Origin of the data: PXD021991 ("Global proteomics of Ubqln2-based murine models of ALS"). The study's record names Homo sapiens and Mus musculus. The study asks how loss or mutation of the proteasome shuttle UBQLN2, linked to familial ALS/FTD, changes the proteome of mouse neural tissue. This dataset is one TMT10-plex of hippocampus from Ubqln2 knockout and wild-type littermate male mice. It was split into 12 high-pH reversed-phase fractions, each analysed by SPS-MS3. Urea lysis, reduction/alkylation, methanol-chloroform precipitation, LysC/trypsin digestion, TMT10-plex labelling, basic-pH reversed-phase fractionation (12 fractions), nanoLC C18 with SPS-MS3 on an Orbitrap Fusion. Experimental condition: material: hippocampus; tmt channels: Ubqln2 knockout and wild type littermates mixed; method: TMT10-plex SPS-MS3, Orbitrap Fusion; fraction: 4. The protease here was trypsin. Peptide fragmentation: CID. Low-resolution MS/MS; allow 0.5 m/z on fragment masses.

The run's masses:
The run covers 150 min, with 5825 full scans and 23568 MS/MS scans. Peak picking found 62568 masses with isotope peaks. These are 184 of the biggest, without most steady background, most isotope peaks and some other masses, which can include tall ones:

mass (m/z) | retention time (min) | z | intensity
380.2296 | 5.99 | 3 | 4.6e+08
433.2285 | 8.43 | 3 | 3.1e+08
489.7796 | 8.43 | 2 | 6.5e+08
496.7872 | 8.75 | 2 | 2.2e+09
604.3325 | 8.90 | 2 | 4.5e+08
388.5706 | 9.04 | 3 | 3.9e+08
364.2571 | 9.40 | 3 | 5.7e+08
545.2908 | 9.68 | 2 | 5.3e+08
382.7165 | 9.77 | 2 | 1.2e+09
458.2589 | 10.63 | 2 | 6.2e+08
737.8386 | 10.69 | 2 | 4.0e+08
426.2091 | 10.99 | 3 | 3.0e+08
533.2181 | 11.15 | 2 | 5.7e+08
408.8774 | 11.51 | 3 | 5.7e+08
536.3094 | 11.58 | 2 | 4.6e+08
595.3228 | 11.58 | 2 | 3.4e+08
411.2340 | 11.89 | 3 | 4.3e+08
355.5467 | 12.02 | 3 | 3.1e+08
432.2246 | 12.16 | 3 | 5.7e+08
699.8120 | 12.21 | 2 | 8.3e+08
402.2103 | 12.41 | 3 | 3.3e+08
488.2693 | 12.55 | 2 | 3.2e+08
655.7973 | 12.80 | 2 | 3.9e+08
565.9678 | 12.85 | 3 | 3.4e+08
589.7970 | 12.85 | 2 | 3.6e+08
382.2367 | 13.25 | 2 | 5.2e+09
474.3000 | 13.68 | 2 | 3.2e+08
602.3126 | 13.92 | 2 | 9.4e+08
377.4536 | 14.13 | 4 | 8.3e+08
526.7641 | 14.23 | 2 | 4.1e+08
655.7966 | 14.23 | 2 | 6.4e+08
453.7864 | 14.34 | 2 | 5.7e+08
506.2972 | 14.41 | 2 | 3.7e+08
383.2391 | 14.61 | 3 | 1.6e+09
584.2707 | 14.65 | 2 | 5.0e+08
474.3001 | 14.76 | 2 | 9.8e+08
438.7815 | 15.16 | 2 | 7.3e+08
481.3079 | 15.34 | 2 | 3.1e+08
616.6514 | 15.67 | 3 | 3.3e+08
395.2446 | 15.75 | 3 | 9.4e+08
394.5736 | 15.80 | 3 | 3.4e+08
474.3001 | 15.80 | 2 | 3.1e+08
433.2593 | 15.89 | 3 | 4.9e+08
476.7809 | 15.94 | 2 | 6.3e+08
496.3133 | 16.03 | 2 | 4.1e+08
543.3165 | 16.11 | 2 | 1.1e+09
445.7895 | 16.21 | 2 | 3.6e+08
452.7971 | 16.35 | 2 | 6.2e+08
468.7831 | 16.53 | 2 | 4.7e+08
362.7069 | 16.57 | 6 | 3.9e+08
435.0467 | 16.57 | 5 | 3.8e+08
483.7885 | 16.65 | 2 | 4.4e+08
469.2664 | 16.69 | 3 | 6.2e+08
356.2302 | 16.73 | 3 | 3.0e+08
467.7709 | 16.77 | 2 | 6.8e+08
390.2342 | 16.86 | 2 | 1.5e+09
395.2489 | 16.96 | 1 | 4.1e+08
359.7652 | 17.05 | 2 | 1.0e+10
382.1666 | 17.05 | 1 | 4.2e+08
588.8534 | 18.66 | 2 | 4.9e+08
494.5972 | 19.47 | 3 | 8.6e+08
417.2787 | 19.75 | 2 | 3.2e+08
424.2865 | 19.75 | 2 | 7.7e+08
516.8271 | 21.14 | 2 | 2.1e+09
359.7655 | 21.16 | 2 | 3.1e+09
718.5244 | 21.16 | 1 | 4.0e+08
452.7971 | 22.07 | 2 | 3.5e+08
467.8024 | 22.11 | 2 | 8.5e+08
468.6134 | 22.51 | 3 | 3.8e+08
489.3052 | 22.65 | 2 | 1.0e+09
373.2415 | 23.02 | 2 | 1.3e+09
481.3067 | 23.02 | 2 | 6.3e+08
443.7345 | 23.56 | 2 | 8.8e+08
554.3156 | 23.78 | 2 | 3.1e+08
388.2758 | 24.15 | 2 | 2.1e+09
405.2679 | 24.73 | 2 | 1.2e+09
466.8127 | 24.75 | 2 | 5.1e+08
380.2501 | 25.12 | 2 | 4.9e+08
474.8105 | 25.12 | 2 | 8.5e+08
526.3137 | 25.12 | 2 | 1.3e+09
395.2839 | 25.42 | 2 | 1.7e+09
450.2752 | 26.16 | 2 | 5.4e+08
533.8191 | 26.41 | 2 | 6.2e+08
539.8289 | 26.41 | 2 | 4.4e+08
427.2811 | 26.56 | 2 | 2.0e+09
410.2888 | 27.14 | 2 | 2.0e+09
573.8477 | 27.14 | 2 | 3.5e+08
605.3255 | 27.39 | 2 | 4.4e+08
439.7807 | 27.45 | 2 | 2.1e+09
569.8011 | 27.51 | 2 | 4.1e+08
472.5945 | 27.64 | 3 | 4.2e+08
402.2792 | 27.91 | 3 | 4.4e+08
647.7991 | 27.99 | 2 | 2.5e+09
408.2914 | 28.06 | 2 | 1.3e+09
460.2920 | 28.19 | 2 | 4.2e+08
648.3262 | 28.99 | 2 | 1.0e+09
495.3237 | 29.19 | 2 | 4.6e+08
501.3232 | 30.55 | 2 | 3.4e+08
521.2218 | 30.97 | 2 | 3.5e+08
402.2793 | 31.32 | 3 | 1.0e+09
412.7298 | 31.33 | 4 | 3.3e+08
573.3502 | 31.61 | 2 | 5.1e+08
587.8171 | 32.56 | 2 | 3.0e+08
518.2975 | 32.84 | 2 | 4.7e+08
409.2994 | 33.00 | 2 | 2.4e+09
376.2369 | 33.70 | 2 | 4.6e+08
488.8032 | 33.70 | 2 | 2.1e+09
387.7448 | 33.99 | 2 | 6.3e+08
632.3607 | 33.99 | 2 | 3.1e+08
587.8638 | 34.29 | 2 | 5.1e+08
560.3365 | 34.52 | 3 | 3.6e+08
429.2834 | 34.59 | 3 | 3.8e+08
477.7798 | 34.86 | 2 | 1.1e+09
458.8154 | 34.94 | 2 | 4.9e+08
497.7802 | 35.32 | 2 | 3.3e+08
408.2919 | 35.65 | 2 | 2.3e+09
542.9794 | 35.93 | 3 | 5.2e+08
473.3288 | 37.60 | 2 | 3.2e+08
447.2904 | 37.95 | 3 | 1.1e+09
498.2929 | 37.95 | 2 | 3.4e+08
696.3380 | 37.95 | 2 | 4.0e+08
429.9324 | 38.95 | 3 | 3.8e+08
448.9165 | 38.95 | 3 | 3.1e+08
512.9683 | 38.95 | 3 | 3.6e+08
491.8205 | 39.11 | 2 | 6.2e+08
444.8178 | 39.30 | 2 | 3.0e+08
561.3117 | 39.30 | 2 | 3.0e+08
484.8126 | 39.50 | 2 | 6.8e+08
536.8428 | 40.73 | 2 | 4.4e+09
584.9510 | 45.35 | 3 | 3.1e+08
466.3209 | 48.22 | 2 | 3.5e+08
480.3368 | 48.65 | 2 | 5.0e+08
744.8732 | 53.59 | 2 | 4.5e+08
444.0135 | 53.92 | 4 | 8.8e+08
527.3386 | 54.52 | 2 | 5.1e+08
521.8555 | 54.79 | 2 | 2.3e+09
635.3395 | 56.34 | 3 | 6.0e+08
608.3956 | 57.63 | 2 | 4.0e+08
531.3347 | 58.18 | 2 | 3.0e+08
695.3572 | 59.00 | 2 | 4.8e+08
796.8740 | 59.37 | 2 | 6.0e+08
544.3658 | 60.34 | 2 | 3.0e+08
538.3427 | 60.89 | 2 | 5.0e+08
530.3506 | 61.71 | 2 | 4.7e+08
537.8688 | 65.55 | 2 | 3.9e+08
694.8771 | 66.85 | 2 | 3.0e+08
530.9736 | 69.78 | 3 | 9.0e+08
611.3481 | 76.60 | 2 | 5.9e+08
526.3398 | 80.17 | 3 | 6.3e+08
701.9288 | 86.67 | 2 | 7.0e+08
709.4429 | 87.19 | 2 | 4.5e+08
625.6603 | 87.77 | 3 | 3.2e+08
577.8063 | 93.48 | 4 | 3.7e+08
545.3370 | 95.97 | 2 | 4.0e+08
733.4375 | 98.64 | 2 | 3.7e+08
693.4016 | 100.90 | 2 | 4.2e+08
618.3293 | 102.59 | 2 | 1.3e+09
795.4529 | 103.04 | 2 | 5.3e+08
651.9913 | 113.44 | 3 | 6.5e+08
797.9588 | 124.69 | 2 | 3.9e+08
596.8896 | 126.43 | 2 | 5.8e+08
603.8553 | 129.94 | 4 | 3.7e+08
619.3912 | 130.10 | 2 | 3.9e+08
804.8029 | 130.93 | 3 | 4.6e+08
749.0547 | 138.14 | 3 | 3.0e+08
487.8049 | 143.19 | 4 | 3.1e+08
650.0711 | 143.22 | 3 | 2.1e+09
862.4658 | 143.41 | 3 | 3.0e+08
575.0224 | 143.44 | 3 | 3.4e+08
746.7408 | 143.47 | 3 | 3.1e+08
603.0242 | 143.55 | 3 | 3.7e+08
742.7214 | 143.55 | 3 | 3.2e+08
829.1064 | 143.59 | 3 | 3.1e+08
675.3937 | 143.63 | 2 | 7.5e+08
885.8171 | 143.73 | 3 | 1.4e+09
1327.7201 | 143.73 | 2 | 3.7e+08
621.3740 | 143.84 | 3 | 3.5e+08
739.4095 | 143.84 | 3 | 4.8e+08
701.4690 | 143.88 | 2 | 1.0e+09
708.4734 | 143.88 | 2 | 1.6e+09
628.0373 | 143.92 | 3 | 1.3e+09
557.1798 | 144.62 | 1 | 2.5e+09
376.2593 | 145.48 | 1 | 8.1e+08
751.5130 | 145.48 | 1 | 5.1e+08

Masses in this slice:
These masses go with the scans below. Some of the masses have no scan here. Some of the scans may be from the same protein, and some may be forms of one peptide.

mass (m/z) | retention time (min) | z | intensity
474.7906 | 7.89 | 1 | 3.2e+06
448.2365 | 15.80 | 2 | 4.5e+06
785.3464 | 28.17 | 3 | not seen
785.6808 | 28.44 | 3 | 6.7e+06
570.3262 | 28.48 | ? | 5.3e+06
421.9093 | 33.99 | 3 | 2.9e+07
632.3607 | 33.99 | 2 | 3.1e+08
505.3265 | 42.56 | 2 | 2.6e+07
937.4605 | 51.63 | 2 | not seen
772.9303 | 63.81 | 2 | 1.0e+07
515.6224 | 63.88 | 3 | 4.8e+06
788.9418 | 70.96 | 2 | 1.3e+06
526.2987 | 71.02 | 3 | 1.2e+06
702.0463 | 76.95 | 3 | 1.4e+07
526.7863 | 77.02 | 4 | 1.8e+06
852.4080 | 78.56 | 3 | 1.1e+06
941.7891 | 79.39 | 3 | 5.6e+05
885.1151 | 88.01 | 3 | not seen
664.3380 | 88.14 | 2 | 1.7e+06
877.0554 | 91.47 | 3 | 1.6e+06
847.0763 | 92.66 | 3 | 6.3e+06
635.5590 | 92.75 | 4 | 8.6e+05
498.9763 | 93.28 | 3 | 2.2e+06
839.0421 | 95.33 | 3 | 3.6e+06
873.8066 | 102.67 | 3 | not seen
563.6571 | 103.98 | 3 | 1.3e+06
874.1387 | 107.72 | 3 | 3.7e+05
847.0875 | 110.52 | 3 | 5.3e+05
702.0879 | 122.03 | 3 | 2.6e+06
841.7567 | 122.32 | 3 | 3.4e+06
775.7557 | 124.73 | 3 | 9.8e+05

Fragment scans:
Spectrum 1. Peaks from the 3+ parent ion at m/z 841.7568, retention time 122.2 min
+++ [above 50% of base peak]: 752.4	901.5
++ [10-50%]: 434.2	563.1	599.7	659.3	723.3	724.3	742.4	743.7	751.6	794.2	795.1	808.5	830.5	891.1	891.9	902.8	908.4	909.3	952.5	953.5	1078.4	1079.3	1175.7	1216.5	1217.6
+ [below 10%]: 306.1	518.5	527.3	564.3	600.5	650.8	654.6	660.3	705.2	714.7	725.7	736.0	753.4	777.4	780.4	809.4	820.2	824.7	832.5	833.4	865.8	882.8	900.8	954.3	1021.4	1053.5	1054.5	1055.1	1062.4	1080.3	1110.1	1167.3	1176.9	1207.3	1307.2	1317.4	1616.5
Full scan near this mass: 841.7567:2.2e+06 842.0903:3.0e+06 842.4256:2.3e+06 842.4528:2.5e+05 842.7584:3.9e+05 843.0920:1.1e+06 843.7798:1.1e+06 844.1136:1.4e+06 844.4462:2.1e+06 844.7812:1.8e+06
Shortlist:
- (tmt)-AAQLEPITYTQGLNAC(cam)EQMR	confident
Annotated peaks: y2 306.1, y3 434.2, y4 563.1, y4 M+1 564.3, y11++ 654.6, b10++ 659.3, y5-H2O 705.2, y5 723.3, y5 M+1 724.3, y12++ 736.0, b5 742.4, b12++ 752.4, y6 794.2, b13++ 808.5, b14++ 865.8, y15++ or y7-NH3 891.1, b15++ 901.5, y7 908.4, b7 952.5, y8 1021.4, b8 1053.5, y9 1078.4, b9 1216.5

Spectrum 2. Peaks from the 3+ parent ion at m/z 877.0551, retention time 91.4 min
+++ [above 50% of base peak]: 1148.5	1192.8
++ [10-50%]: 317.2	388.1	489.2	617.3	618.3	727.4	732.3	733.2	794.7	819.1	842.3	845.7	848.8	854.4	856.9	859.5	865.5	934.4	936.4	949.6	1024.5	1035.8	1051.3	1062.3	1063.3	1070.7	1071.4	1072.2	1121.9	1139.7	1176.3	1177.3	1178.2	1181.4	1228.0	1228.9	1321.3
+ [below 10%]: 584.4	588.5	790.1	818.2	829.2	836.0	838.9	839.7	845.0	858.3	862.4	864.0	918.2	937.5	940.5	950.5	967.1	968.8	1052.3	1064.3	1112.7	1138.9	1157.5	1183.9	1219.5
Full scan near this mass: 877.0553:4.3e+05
Shortlist:
- (tmt)-NIC(cam)SDDELGSEEDGFDGATAAAR	confident
Annotated peaks: y3 317.2, y4 388.1, y5 489.2, y7 or b3 617.3, y15++ 727.4, y8 732.3, y8 M+1 733.2, b12++ 790.1, y17++ 848.8, y9-NH3 862.4, b6 934.4, y10 936.4, y10 M+1 937.5, b15-H2O++ 940.5, b15++ 949.6, b17++ 1035.8, y11 1051.3, y11 M+1 1052.3, b7 1063.3, b7 M+1 1064.3, b18++ 1071.4, b19++ 1121.9, a8 or b20-H2O++ 1148.5, b8 1176.3, b8 M+1 1177.3, b21++ 1192.8, b22++ 1228.0

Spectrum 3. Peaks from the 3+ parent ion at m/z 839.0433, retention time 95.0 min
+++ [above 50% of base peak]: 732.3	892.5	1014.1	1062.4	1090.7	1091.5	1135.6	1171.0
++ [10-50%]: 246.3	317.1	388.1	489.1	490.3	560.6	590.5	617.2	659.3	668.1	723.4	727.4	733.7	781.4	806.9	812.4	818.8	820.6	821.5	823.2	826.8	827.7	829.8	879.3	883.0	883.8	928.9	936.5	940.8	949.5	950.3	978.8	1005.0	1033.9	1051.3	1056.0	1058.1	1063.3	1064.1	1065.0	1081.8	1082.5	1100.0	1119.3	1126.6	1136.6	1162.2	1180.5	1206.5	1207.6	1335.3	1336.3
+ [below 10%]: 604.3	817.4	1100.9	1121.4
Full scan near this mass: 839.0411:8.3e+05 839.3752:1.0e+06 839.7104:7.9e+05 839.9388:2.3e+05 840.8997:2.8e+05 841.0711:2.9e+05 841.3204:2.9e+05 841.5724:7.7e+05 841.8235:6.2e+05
Relative to scan 2, this peptide measures about 114.04 Da lighter. Shared peaks include scan 2's y3, y4, y5, y8, y10, y11 and y15++. Moved by the same mass, divided by the ion's charge: scan 2's b7 to 949.5 (b6 here), b8 to 1062.4 (b7 here), b15++ to 892.5 (b14++ here), b17++ to 978.8 (b16++ here), b18++ to 1014.1 (b17++ here).
Shortlist:
- (tmt)-IC(cam)SDDELGSEEDGFDGATAAAR	confident
Annotated peaks: y2 246.3, y3 317.1, y4 388.1, y5 489.1, y5 M+1 490.3, y6 or b8++ 560.6, b3 or y12++ 590.5, y7 617.2, y15++ 727.4, y8 732.3, b12-H2O++ 781.4, b13++ 818.8, y9 879.3, b14++ 892.5, y10 936.5, b15-H2O++ 940.8, b6 949.5, b16++ 978.8, b17-H2O++ 1005.0, b17++ 1014.1, y11 1051.3, b7 1062.4, b7 M+1 1063.3, b19++ 1100.0, b8 1119.3, b20-H2O++ 1126.6, b20++ 1135.6, b21-H2O++ 1162.2, b21++ 1171.0, y12 1180.5, b9 1206.5, b9 M+1 1207.6

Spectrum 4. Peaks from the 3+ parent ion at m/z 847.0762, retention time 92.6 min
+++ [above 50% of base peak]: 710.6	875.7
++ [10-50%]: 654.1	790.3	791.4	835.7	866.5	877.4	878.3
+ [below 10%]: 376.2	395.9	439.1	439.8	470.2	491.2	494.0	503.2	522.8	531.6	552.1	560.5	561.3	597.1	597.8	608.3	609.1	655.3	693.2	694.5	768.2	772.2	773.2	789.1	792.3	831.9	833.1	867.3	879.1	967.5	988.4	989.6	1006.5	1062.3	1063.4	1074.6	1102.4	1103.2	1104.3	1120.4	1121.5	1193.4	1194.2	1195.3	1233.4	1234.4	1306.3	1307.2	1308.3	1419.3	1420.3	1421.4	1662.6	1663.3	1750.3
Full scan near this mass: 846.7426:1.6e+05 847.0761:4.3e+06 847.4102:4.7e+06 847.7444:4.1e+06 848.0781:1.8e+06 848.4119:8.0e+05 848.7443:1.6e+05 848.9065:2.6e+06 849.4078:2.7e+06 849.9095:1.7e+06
Shortlist:
- (tmt)-TSPDTDSEMLIDQSPSDDK(tmt)	confident
Annotated peaks: y1 376.2, y5++ 395.9, y2 491.2, b9++ 597.1, b10++ 654.1, b11++ 710.6, y5 790.3, y5 M+1 791.4, b13++ 831.9, b14-H2O++ 866.5, b14++ 875.7, y6 877.4, y6 M+1 878.3, b8 1062.3, b8 M+1 1063.4, y8 1120.4, y8 M+1 1121.5, b9 1193.4

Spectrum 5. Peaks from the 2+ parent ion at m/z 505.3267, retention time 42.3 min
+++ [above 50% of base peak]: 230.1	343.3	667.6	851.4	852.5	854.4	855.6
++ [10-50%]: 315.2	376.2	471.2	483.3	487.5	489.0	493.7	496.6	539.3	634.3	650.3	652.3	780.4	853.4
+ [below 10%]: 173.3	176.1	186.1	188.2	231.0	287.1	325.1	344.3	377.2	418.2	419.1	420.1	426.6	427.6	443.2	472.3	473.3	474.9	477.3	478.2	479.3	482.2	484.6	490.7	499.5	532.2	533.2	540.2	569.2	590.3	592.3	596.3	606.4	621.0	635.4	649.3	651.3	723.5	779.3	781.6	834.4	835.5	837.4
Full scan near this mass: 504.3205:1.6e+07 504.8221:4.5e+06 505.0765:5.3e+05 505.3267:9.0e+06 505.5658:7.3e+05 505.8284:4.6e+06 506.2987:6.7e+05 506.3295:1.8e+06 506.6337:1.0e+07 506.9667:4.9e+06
Shortlist: no reliable match

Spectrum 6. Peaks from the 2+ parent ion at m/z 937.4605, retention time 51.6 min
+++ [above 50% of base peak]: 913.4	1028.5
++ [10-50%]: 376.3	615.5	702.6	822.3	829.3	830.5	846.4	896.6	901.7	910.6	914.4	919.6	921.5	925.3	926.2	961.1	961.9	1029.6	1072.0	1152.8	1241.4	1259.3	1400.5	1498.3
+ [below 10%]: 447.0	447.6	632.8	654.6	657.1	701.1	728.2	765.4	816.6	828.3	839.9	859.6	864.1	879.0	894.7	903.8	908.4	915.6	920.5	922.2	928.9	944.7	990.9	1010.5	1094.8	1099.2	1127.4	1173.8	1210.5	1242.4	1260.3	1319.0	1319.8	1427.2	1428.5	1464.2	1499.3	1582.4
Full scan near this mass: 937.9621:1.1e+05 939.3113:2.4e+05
Shortlist:
- TELC(cam)ENVDPNSPAAK(tmt)	confident
Annotated peaks: y1 376.3, y2 447.0, y4 615.5, y5 702.6, y6 816.6, y13++ 822.3, b7-H2O 828.3, b7-NH3 829.3, b7-NH3 M+1 830.5, b7 846.4, y7 913.4, y7 M+1 914.4, b8 961.1, b8 M+1 961.9, y8-H2O 1010.5, y8 1028.5, y8 M+1 1029.6, y9 1127.4, b11-H2O or y10 1241.4, b11 1259.3, b11 M+1 1260.3

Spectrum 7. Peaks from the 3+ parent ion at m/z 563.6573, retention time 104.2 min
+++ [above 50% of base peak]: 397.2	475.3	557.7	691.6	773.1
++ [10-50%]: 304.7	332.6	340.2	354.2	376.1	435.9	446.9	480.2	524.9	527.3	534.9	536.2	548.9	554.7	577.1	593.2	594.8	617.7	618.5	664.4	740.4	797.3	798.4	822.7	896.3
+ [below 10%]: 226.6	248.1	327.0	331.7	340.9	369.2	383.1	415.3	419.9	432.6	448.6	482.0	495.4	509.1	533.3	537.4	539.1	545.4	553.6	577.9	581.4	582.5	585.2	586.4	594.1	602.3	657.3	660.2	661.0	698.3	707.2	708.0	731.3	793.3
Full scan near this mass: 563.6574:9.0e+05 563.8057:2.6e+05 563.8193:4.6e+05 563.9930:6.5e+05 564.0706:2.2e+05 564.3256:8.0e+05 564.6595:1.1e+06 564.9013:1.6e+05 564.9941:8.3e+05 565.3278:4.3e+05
Shortlist:
- (tmt)-LLAHEVGFGC(cam)K(tmt)	confident
Annotated peaks: b4++ 332.6, y1 376.1, b5++ 397.2, b6++ 446.9, y6++ 448.6, b7++ 475.3, b3 527.3, y2 536.2, y2 M+1 537.4, b8++ 548.9, p-H2O+++ 557.7, b9++ 577.1, y3 593.2, y3 M+1 594.1, y9++ 617.7, b10++ 657.3, b4 664.4, b5 793.3, y5 797.3, y5 M+1 798.4, y6 896.3

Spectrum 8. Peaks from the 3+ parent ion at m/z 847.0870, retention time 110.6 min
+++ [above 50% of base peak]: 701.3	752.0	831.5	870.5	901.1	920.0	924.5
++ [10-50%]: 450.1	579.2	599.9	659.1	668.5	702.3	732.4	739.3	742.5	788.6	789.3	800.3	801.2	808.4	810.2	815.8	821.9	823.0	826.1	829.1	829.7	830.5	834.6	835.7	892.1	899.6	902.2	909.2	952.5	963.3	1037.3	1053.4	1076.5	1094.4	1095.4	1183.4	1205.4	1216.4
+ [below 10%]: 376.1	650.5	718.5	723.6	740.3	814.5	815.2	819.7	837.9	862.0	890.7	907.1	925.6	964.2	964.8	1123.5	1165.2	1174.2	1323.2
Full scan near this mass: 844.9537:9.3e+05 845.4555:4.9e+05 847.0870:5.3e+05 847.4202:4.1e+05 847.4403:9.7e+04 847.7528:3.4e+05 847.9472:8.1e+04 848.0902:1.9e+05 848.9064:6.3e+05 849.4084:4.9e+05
Compared with scan 1, this peptide measures about 15.99 Da heavier. Recurring here: scan 1's b5, b7, b10++, b12++, b13++ and b15++. Shifted by that mass: that scan's y3 to 450.1, y4 to 579.2, y5 to 739.3, y6 to 810.2, y7 to 924.5.
Shortlist:
- (tmt)-AAQLEPITYTQGLNAC(cam)EQM(ox)R	confident
Annotated peaks: y3 450.1, y4 579.2, b10-H2O++ 650.5, b10++ 659.1, b11++ 723.6, y5 739.3, y5 M+1 740.3, b5 742.5, b12++ 752.0, b13++ 808.4, y6 810.2, b15-H2O++ 892.1, y15++ 899.6, b15++ 901.1, y7 924.5, y7 M+1 925.6, b7 952.5, y9 1094.4, y9 M+1 1095.4, b19-H2O++ 1174.2, b19++ 1183.4

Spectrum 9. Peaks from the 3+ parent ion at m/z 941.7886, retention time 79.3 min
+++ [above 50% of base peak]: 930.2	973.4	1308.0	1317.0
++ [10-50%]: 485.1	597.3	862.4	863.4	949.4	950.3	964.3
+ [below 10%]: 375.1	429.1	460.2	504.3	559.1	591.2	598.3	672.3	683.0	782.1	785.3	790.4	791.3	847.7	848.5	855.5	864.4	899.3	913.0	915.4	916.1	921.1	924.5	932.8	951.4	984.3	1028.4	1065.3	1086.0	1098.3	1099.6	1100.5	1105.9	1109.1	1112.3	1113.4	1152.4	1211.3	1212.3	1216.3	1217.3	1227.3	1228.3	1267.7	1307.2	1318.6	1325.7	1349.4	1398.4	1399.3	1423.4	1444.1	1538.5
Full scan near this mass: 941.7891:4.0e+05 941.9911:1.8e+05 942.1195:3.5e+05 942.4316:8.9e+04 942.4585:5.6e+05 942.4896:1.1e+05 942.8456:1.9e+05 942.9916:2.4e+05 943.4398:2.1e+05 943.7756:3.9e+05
Shortlist:
- (tmt)-AAGGGGGGGGGGGGGGGGGGVGGGGAGGGAGGGRSPVR	possible
Annotated peaks: y5-NH3 597.3, y5-NH3 M+1 598.3, y8 785.3, y21-NH3++ or y21-H2O++ 790.4, y25++ 913.0, b12-H2O 924.5, b20 1398.4, b20 M+1 1399.3

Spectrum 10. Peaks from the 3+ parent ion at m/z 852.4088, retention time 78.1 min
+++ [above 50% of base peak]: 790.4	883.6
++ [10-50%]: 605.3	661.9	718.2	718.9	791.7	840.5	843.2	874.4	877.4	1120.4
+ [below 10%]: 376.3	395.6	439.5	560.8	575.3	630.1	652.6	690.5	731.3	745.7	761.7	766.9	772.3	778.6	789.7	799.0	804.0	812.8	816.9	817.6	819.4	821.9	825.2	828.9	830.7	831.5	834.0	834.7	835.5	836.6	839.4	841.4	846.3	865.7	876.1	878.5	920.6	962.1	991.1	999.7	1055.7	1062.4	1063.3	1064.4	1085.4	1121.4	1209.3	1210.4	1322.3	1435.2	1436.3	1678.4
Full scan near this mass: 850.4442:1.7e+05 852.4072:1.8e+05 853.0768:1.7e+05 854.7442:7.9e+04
Against scan 4, the neutral mass is about 16.00 Da heavier. Recurring here: that scan's b8, y1, y5, y5++, y6 and y8. Shifted by that mass, divided by the ion's charge: scan 4's b9 to 1209.3, b9++ to 605.3, b10++ to 661.9, b11++ to 718.2, b14++ to 883.6.
Shortlist:
- (tmt)-TSPDTDSEM(ox)LIDQSPSDDK(tmt)	confident
Annotated peaks: y1 376.3, y5++ 395.6, y8++ 560.8, b9++ 605.3, b4 630.1, b10++ 661.9, b11++ 718.2, b5 731.3, b12-H2O++ 766.9, y5-H2O 772.3, y5 790.4, b14-H2O++ 874.4, y6 877.4, y6 M+1 878.5, b14++ 883.6, b8 1062.4, y8 1120.4, y8 M+1 1121.4, b9 1209.3, b9 M+1 1210.4, b10 1322.3

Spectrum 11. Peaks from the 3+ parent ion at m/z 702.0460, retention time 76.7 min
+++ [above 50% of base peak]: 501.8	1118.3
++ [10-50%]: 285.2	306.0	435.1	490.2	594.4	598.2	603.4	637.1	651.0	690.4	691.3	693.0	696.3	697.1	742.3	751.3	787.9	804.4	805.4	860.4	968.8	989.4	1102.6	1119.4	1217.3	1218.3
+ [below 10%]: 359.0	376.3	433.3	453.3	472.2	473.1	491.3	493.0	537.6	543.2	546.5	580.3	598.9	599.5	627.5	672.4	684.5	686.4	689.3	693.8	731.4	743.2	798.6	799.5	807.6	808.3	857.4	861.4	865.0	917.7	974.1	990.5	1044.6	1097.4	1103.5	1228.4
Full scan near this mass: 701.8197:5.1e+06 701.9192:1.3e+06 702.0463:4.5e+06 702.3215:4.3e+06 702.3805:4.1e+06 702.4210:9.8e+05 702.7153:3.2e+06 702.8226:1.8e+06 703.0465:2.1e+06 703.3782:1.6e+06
Shortlist:
- (tmt)-RDAMPSDANLNSINK(tmt)	confident
Annotated peaks: y1 376.3, y2-H2O 472.2, y2 490.2, y2 M+1 491.3, b7++ 501.8, b8++ 537.6, b9++ 594.4, y3 603.4, b10++ 651.0, y4-H2O 672.4, y4 690.4, y4 M+1 691.3, p-H2O+++ 696.3, b12-H2O++ 742.3, b12++ 751.3, y5 804.4, b13++ 808.3, y14++ 860.4, b14++ 865.0, y8 1102.6, y8 M+1 1103.5

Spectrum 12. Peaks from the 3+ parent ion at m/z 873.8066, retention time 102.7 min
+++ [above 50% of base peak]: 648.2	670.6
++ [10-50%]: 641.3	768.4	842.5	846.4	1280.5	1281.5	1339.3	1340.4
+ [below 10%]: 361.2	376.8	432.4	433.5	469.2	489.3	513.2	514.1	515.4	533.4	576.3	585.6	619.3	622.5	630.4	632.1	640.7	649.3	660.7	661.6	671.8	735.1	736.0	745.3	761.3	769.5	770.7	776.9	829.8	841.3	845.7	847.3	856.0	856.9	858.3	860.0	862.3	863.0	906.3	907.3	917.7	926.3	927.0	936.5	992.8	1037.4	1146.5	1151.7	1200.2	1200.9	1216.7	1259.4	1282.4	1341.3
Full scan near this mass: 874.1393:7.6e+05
Shortlist:
- (tmt)-VPSALAPASQEPPPAASAEADGK(tmt)	probable
Annotated peaks: b3 513.2, y4 619.3, b11++ 641.3, y12++ 670.6, b6 768.4, b6 M+1 769.5, y15++ 842.5, y7 906.3, y17++ 926.3, b8 936.5, b10 1151.7, b11 1280.5, y12 1339.3

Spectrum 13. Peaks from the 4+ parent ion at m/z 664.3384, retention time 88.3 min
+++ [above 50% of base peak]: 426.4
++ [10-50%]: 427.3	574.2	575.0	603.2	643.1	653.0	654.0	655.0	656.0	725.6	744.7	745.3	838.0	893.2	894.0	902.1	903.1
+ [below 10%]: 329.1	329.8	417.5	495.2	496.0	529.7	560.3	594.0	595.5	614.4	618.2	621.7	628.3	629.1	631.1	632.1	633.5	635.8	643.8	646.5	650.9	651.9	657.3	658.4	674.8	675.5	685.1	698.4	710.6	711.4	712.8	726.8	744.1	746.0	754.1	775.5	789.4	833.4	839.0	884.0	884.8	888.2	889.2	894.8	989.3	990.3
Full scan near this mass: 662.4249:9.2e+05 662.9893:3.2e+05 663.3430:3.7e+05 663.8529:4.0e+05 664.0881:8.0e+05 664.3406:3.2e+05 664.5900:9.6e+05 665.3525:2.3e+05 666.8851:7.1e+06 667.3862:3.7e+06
Shortlist:
- (tmt)-EDLSDVTDEDTGPAQPPPPSK(tmt) with an M+1 precursor	confident
Annotated peaks: y6++ 426.4, y3 560.3, y10++ 603.2, y12++ 711.4, b11++ 725.6, b12++ 754.1, y13++ 775.5, b5 789.4, b14++ 838.0, b15-H2O++ 893.2, b15++ 902.1

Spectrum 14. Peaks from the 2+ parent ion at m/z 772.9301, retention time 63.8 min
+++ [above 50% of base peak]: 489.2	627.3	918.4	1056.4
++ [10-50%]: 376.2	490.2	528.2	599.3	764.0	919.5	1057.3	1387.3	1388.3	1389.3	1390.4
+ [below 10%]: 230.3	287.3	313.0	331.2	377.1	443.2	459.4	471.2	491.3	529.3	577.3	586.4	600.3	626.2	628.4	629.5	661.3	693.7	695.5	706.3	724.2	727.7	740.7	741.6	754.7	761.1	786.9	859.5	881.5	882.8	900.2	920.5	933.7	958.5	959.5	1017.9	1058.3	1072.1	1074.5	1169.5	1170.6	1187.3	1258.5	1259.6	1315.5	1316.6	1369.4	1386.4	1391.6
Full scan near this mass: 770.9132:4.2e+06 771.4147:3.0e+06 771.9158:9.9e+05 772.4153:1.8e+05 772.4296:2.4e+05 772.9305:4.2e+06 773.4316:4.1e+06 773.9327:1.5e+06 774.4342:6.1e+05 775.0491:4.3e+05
Shortlist:
- (tmt)-GPSGVPC(cam)GDIK(tmt)	confident
Annotated peaks: y1 376.2, y1 M+1 377.1, a3 443.2, b3 471.2, y2 489.2, y2 M+1 490.2, b4 528.2, b4 M+1 529.3, a5 599.3, b5 627.3, b5 M+1 628.4, y4 661.3, b6-H2O 706.3, b6 724.2, p-H2O++ 764.0, y6 918.4, y6 M+1 919.5, b9 1056.4, b9 M+1 1057.3, y8 1074.5, b10 1169.5, b10 M+1 1170.6, y10 1258.5, y10 M+1 1259.6

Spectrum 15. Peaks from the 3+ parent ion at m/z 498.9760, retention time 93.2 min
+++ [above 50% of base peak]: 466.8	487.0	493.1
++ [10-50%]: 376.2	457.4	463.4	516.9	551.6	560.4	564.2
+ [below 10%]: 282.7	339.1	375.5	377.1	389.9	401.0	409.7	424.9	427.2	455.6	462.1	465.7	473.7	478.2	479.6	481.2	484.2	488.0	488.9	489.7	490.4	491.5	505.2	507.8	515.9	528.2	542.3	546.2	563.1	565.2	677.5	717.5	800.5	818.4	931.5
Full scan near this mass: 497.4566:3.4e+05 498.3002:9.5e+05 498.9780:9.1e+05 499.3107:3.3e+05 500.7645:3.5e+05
Shortlist:
- (tmt)-VSSTLTLTSK(tmt)	confident
Annotated peaks: y1 376.2, y1 M+1 377.1, b6++ 409.7, b7-H2O++ 457.4, y2 463.4, b7++ 466.8, p-H2O+++ 493.1, b8-H2O++ 507.8, b8++ 516.9, b9-H2O++ 551.6, b9++ 560.4, y3 564.2, y3 M+1 565.2, b5 717.5, b6-H2O 800.5, b6 818.4

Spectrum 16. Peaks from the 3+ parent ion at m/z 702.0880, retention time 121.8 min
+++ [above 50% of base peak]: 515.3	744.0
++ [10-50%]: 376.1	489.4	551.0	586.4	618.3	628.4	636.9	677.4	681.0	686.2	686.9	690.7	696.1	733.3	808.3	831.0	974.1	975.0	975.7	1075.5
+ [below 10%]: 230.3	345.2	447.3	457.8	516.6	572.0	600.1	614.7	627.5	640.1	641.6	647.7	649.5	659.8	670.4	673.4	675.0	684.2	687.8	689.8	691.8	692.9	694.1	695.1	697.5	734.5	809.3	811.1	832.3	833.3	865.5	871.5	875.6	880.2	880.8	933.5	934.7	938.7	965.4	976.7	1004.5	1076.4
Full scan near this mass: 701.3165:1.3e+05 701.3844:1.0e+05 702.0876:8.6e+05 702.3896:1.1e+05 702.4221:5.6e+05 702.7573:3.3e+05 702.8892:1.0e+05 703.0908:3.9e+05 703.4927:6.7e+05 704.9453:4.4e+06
Shortlist:
- (tmt)-DVLK(tmt)N(deam)AATVDELK(tmt)	confident
Annotated peaks: b1 345.2, y1 376.1, b4++ 457.8, y2 489.4, b5++ 515.3, b6++ 551.0, b7++ 586.4, y3 618.3, b8++ 636.9, b9-H2O++ 677.4, b9++ 686.2, p-H2O+++ 696.1, y4 733.3, b10++ 744.0, b11++ 808.3, y11++ 831.0, y5 832.3, y6 933.5, y6 M+1 934.7, y7 1004.5, y8 1075.5, y8 M+1 1076.4

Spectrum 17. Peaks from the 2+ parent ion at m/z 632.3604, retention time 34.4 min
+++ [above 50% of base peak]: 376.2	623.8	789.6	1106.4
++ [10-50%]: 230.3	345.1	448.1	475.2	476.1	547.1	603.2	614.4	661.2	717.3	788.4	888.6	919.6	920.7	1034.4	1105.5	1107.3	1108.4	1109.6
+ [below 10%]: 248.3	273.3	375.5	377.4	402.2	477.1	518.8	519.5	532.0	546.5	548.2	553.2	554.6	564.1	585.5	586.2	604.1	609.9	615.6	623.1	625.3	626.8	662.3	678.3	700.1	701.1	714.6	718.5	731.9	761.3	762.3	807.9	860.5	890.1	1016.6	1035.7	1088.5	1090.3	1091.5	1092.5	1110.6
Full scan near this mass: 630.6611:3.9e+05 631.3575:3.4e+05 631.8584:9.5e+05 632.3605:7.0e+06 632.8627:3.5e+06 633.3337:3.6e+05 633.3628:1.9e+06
Shortlist:
- (tmt)-DMANQVK(tmt)	confident
Annotated peaks: b1 345.1, y1 376.2, a2 448.1, y2 475.2, b3 547.1, b3 M+1 548.2, y3-NH3 586.2, y3 603.2, y3 M+1 604.1, b4 661.2, b4 M+1 662.3, y4 717.3, y4 M+1 718.5, a5 761.3, y5 788.4, y6 919.6, y6 M+1 920.7

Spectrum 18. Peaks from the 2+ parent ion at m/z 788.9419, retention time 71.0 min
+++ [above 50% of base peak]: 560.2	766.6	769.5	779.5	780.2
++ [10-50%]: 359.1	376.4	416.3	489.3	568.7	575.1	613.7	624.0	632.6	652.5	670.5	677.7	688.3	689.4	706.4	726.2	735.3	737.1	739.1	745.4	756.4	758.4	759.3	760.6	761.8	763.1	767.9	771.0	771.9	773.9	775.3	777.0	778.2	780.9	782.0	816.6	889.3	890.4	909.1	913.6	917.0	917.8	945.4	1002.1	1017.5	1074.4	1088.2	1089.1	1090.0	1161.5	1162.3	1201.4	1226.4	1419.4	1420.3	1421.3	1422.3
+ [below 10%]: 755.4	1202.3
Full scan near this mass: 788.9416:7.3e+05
Shortlist:
- (tmt)-WSEQEQAIK(tmt)	confident
Annotated peaks: y1-NH3 359.1, y1 376.4, b1 416.3, y2 489.3, y3 560.2, y4 688.3, y4 M+1 689.4, p-H2O++ 780.2, p-NH3++ 780.9, b5 889.3, y6 945.4, b6 1017.5, y7 1074.4, y8 1161.5, y8 M+1 1162.3, b8 1201.4, b8 M+1 1202.3

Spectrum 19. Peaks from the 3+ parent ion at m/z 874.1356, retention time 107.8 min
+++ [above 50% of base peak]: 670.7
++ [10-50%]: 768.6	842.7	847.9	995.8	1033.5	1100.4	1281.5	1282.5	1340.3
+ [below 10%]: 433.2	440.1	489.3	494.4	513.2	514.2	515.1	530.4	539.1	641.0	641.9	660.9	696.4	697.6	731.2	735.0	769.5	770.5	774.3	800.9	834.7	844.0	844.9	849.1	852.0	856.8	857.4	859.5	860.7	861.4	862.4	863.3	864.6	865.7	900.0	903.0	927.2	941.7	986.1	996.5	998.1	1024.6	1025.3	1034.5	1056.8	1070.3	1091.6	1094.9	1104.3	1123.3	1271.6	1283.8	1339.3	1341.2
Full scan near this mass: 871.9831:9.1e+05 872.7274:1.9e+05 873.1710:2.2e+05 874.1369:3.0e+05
Shortlist: no peptide assigned

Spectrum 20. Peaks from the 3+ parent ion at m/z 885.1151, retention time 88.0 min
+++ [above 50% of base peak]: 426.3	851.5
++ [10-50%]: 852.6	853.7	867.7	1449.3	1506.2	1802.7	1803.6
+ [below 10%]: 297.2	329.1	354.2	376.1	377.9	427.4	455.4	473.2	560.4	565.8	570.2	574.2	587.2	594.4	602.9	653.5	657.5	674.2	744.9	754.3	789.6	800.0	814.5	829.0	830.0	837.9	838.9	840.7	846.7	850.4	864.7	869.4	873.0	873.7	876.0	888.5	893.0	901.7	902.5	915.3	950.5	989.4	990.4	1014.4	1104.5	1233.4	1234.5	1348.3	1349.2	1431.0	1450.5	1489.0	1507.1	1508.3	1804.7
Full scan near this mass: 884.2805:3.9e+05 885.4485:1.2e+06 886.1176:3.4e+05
Shortlist:
- (tmt)-EDLSDVTDEDTGPAQPPPPSK(tmt)	confident
Annotated peaks: y4++ 329.1, y1 376.1, y5++ 377.9, y6++ 426.3, y3 560.4, b3 587.2, y10++ 602.9, y4 657.5, b4 674.2, b12-H2O++ 744.9, y5 754.3, b5 789.6, b14-H2O++ 829.0, b14++ 837.9, y6 851.5, y6 M+1 852.6, b6 888.5, b15-H2O++ 893.0, b16++ 950.5, b7 989.4, b8 1104.5, b9 1233.4, b9 M+1 1234.5, b15 1802.7, b15 M+1 1803.6

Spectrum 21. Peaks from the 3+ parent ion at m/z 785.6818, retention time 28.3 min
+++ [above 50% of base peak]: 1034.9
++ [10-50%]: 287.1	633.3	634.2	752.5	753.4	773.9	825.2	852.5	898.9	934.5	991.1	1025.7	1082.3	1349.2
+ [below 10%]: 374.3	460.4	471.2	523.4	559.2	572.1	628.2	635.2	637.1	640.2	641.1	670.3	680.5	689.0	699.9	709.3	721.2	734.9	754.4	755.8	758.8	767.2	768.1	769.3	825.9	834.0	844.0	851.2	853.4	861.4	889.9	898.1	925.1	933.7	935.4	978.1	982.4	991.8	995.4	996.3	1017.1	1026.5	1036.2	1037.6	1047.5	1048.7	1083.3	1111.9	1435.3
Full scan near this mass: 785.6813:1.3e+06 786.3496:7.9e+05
Shortlist:
- (tmt)-TSSQPGPGDSESGSYEANSPGN with an M+1 precursor	probable
Annotated peaks: y3 287.1, y4 374.3, y6 559.2, b4 633.3, b4 M+1 634.2, b11++ 637.1, y7-H2O 670.3, b12++ 680.5, b13-H2O++ 699.9, b14++ 752.5, b15-H2O++ 825.2, b15++ 834.0, y8 851.2, y18-H2O++ 852.5, b18++ 991.1, y10 995.4, b19-H2O++ 1025.7, b19++ 1034.9, y11 1082.3, y11 M+1 1083.3

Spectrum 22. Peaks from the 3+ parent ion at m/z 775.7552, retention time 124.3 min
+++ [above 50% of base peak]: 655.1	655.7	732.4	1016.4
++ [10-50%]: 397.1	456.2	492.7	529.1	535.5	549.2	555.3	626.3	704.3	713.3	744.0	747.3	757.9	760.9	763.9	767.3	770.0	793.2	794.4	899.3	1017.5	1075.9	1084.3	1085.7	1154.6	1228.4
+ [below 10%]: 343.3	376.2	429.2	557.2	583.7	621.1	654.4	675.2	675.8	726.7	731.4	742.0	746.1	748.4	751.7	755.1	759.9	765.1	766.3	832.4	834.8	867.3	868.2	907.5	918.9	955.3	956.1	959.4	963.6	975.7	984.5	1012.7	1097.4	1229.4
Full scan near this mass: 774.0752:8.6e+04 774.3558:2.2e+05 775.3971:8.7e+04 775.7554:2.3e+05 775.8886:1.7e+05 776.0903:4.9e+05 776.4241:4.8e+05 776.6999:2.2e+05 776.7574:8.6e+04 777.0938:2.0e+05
Shortlist: no peptide assigned

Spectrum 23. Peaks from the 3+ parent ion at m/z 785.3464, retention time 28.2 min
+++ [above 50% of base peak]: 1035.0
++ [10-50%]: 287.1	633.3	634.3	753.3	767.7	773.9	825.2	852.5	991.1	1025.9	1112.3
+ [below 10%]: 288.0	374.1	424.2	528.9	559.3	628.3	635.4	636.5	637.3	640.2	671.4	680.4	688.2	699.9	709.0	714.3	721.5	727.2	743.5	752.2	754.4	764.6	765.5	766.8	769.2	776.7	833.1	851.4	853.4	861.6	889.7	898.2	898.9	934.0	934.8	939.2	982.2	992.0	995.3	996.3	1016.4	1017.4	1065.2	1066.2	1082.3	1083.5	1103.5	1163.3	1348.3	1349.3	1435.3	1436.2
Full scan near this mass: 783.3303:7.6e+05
Shortlist:
- (tmt)-TSSQPGPGDSESGSYEANSPGN	probable
Annotated peaks: y3 287.1, y4 374.1, y6 559.3, b4 633.3, b4 M+1 634.3, b12++ 680.4, y7 688.2, b13++ 709.0, b15-H2O++ or b15-NH3++ 825.2, y8 851.4, y18-H2O++ 852.5, b17++ 934.0, b18++ 991.1, y10 995.3, b19-H2O++ or b19-NH3++ 1025.9, y11 1082.3

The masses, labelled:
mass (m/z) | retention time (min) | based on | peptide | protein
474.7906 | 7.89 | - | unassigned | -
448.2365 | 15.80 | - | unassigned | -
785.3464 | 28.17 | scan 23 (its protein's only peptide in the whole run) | (tmt)-TSSQPGPGDSESGSYEANSPGN | Dgkh (or a close relative) (rests on one peptide)
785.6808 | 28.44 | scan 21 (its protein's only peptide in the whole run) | (tmt)-TSSQPGPGDSESGSYEANSPGN with an M+1 precursor | Dgkh (or a close relative) (rests on one peptide)
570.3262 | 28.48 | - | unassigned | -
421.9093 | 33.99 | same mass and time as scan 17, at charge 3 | (tmt)-DMANQVK(tmt) | Park7
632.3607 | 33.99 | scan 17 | (tmt)-DMANQVK(tmt) | Park7
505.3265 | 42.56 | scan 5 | unassigned | -
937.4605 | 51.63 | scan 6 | TELC(cam)ENVDPNSPAAK(tmt) | Grm7
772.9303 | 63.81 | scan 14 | (tmt)-GPSGVPC(cam)GDIK(tmt) | Grm7
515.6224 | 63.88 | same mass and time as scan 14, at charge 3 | (tmt)-GPSGVPC(cam)GDIK(tmt) | Grm7
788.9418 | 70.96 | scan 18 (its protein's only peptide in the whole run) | (tmt)-WSEQEQAIK(tmt) | Ptpdc1 (rests on one peptide)
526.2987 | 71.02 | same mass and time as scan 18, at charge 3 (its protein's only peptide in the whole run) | (tmt)-WSEQEQAIK(tmt) | Ptpdc1 (rests on one peptide)
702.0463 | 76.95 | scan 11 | (tmt)-RDAMPSDANLNSINK(tmt) | Ppp3ca
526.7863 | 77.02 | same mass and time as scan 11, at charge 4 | (tmt)-RDAMPSDANLNSINK(tmt) | Ppp3ca
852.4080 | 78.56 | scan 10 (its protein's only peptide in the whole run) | (tmt)-TSPDTDSEM(ox)LIDQSPSDDK(tmt) | Fam169a (rests on one peptide)
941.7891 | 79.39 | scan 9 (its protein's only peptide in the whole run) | (tmt)-AAGGGGGGGGGGGGGGGGGGVGGGGAGGGAGGGRSPVR (uncertain) | SHOX2, if the peptide is right (rests on one peptide)
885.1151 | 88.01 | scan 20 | (tmt)-EDLSDVTDEDTGPAQPPPPSK(tmt) | Rabl6
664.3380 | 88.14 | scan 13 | (tmt)-EDLSDVTDEDTGPAQPPPPSK(tmt) with an M+1 precursor | Rabl6
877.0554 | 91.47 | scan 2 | (tmt)-NIC(cam)SDDELGSEEDGFDGATAAAR | Ppp3ca
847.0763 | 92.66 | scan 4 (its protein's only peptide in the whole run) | (tmt)-TSPDTDSEMLIDQSPSDDK(tmt) | Fam169a (rests on one peptide)
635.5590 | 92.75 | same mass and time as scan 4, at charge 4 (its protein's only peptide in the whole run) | (tmt)-TSPDTDSEMLIDQSPSDDK(tmt) | Fam169a (rests on one peptide)
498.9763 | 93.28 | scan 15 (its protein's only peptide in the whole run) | (tmt)-VSSTLTLTSK(tmt) | Ferry3 (rests on one peptide)
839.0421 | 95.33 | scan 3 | (tmt)-IC(cam)SDDELGSEEDGFDGATAAAR | Ppp3ca (or a close relative)
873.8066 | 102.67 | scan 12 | (tmt)-VPSALAPASQEPPPAASAEADGK(tmt) | Dnm1l
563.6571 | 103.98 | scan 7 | (tmt)-LLAHEVGFGC(cam)K(tmt) | Park7
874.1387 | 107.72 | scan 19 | unassigned | -
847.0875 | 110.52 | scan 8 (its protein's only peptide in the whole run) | (tmt)-AAQLEPITYTQGLNAC(cam)EQM(ox)R | Rhof (rests on one peptide)
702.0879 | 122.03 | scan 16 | (tmt)-DVLK(tmt)N(deam)AATVDELK(tmt) | Sgip1
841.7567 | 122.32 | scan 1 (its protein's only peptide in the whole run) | (tmt)-AAQLEPITYTQGLNAC(cam)EQMR | Rhof (rests on one peptide)
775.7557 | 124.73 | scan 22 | unassigned | -

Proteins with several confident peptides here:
- Scans 2, 3 and 11: 3 peptides of Protein phosphatase 3 catalytic subunit alpha (Ppp3ca, P63328). These scans cover residues 370-392 and 487-501 of its 521 residues. 1 of the peptides could also come from a close relative.
- Scans 6 and 14: 2 peptides of Metabotropic glutamate receptor 7 (Grm7, Q68ED2). These scans cover residues 61-71 and 890-904 of its 915 residues.
- Scans 7 and 17: 2 peptides of Parkinson disease protein 7 homolog (Park7, Q99LX0). These scans cover residues 112-122 and 176-182 of its 189 residues.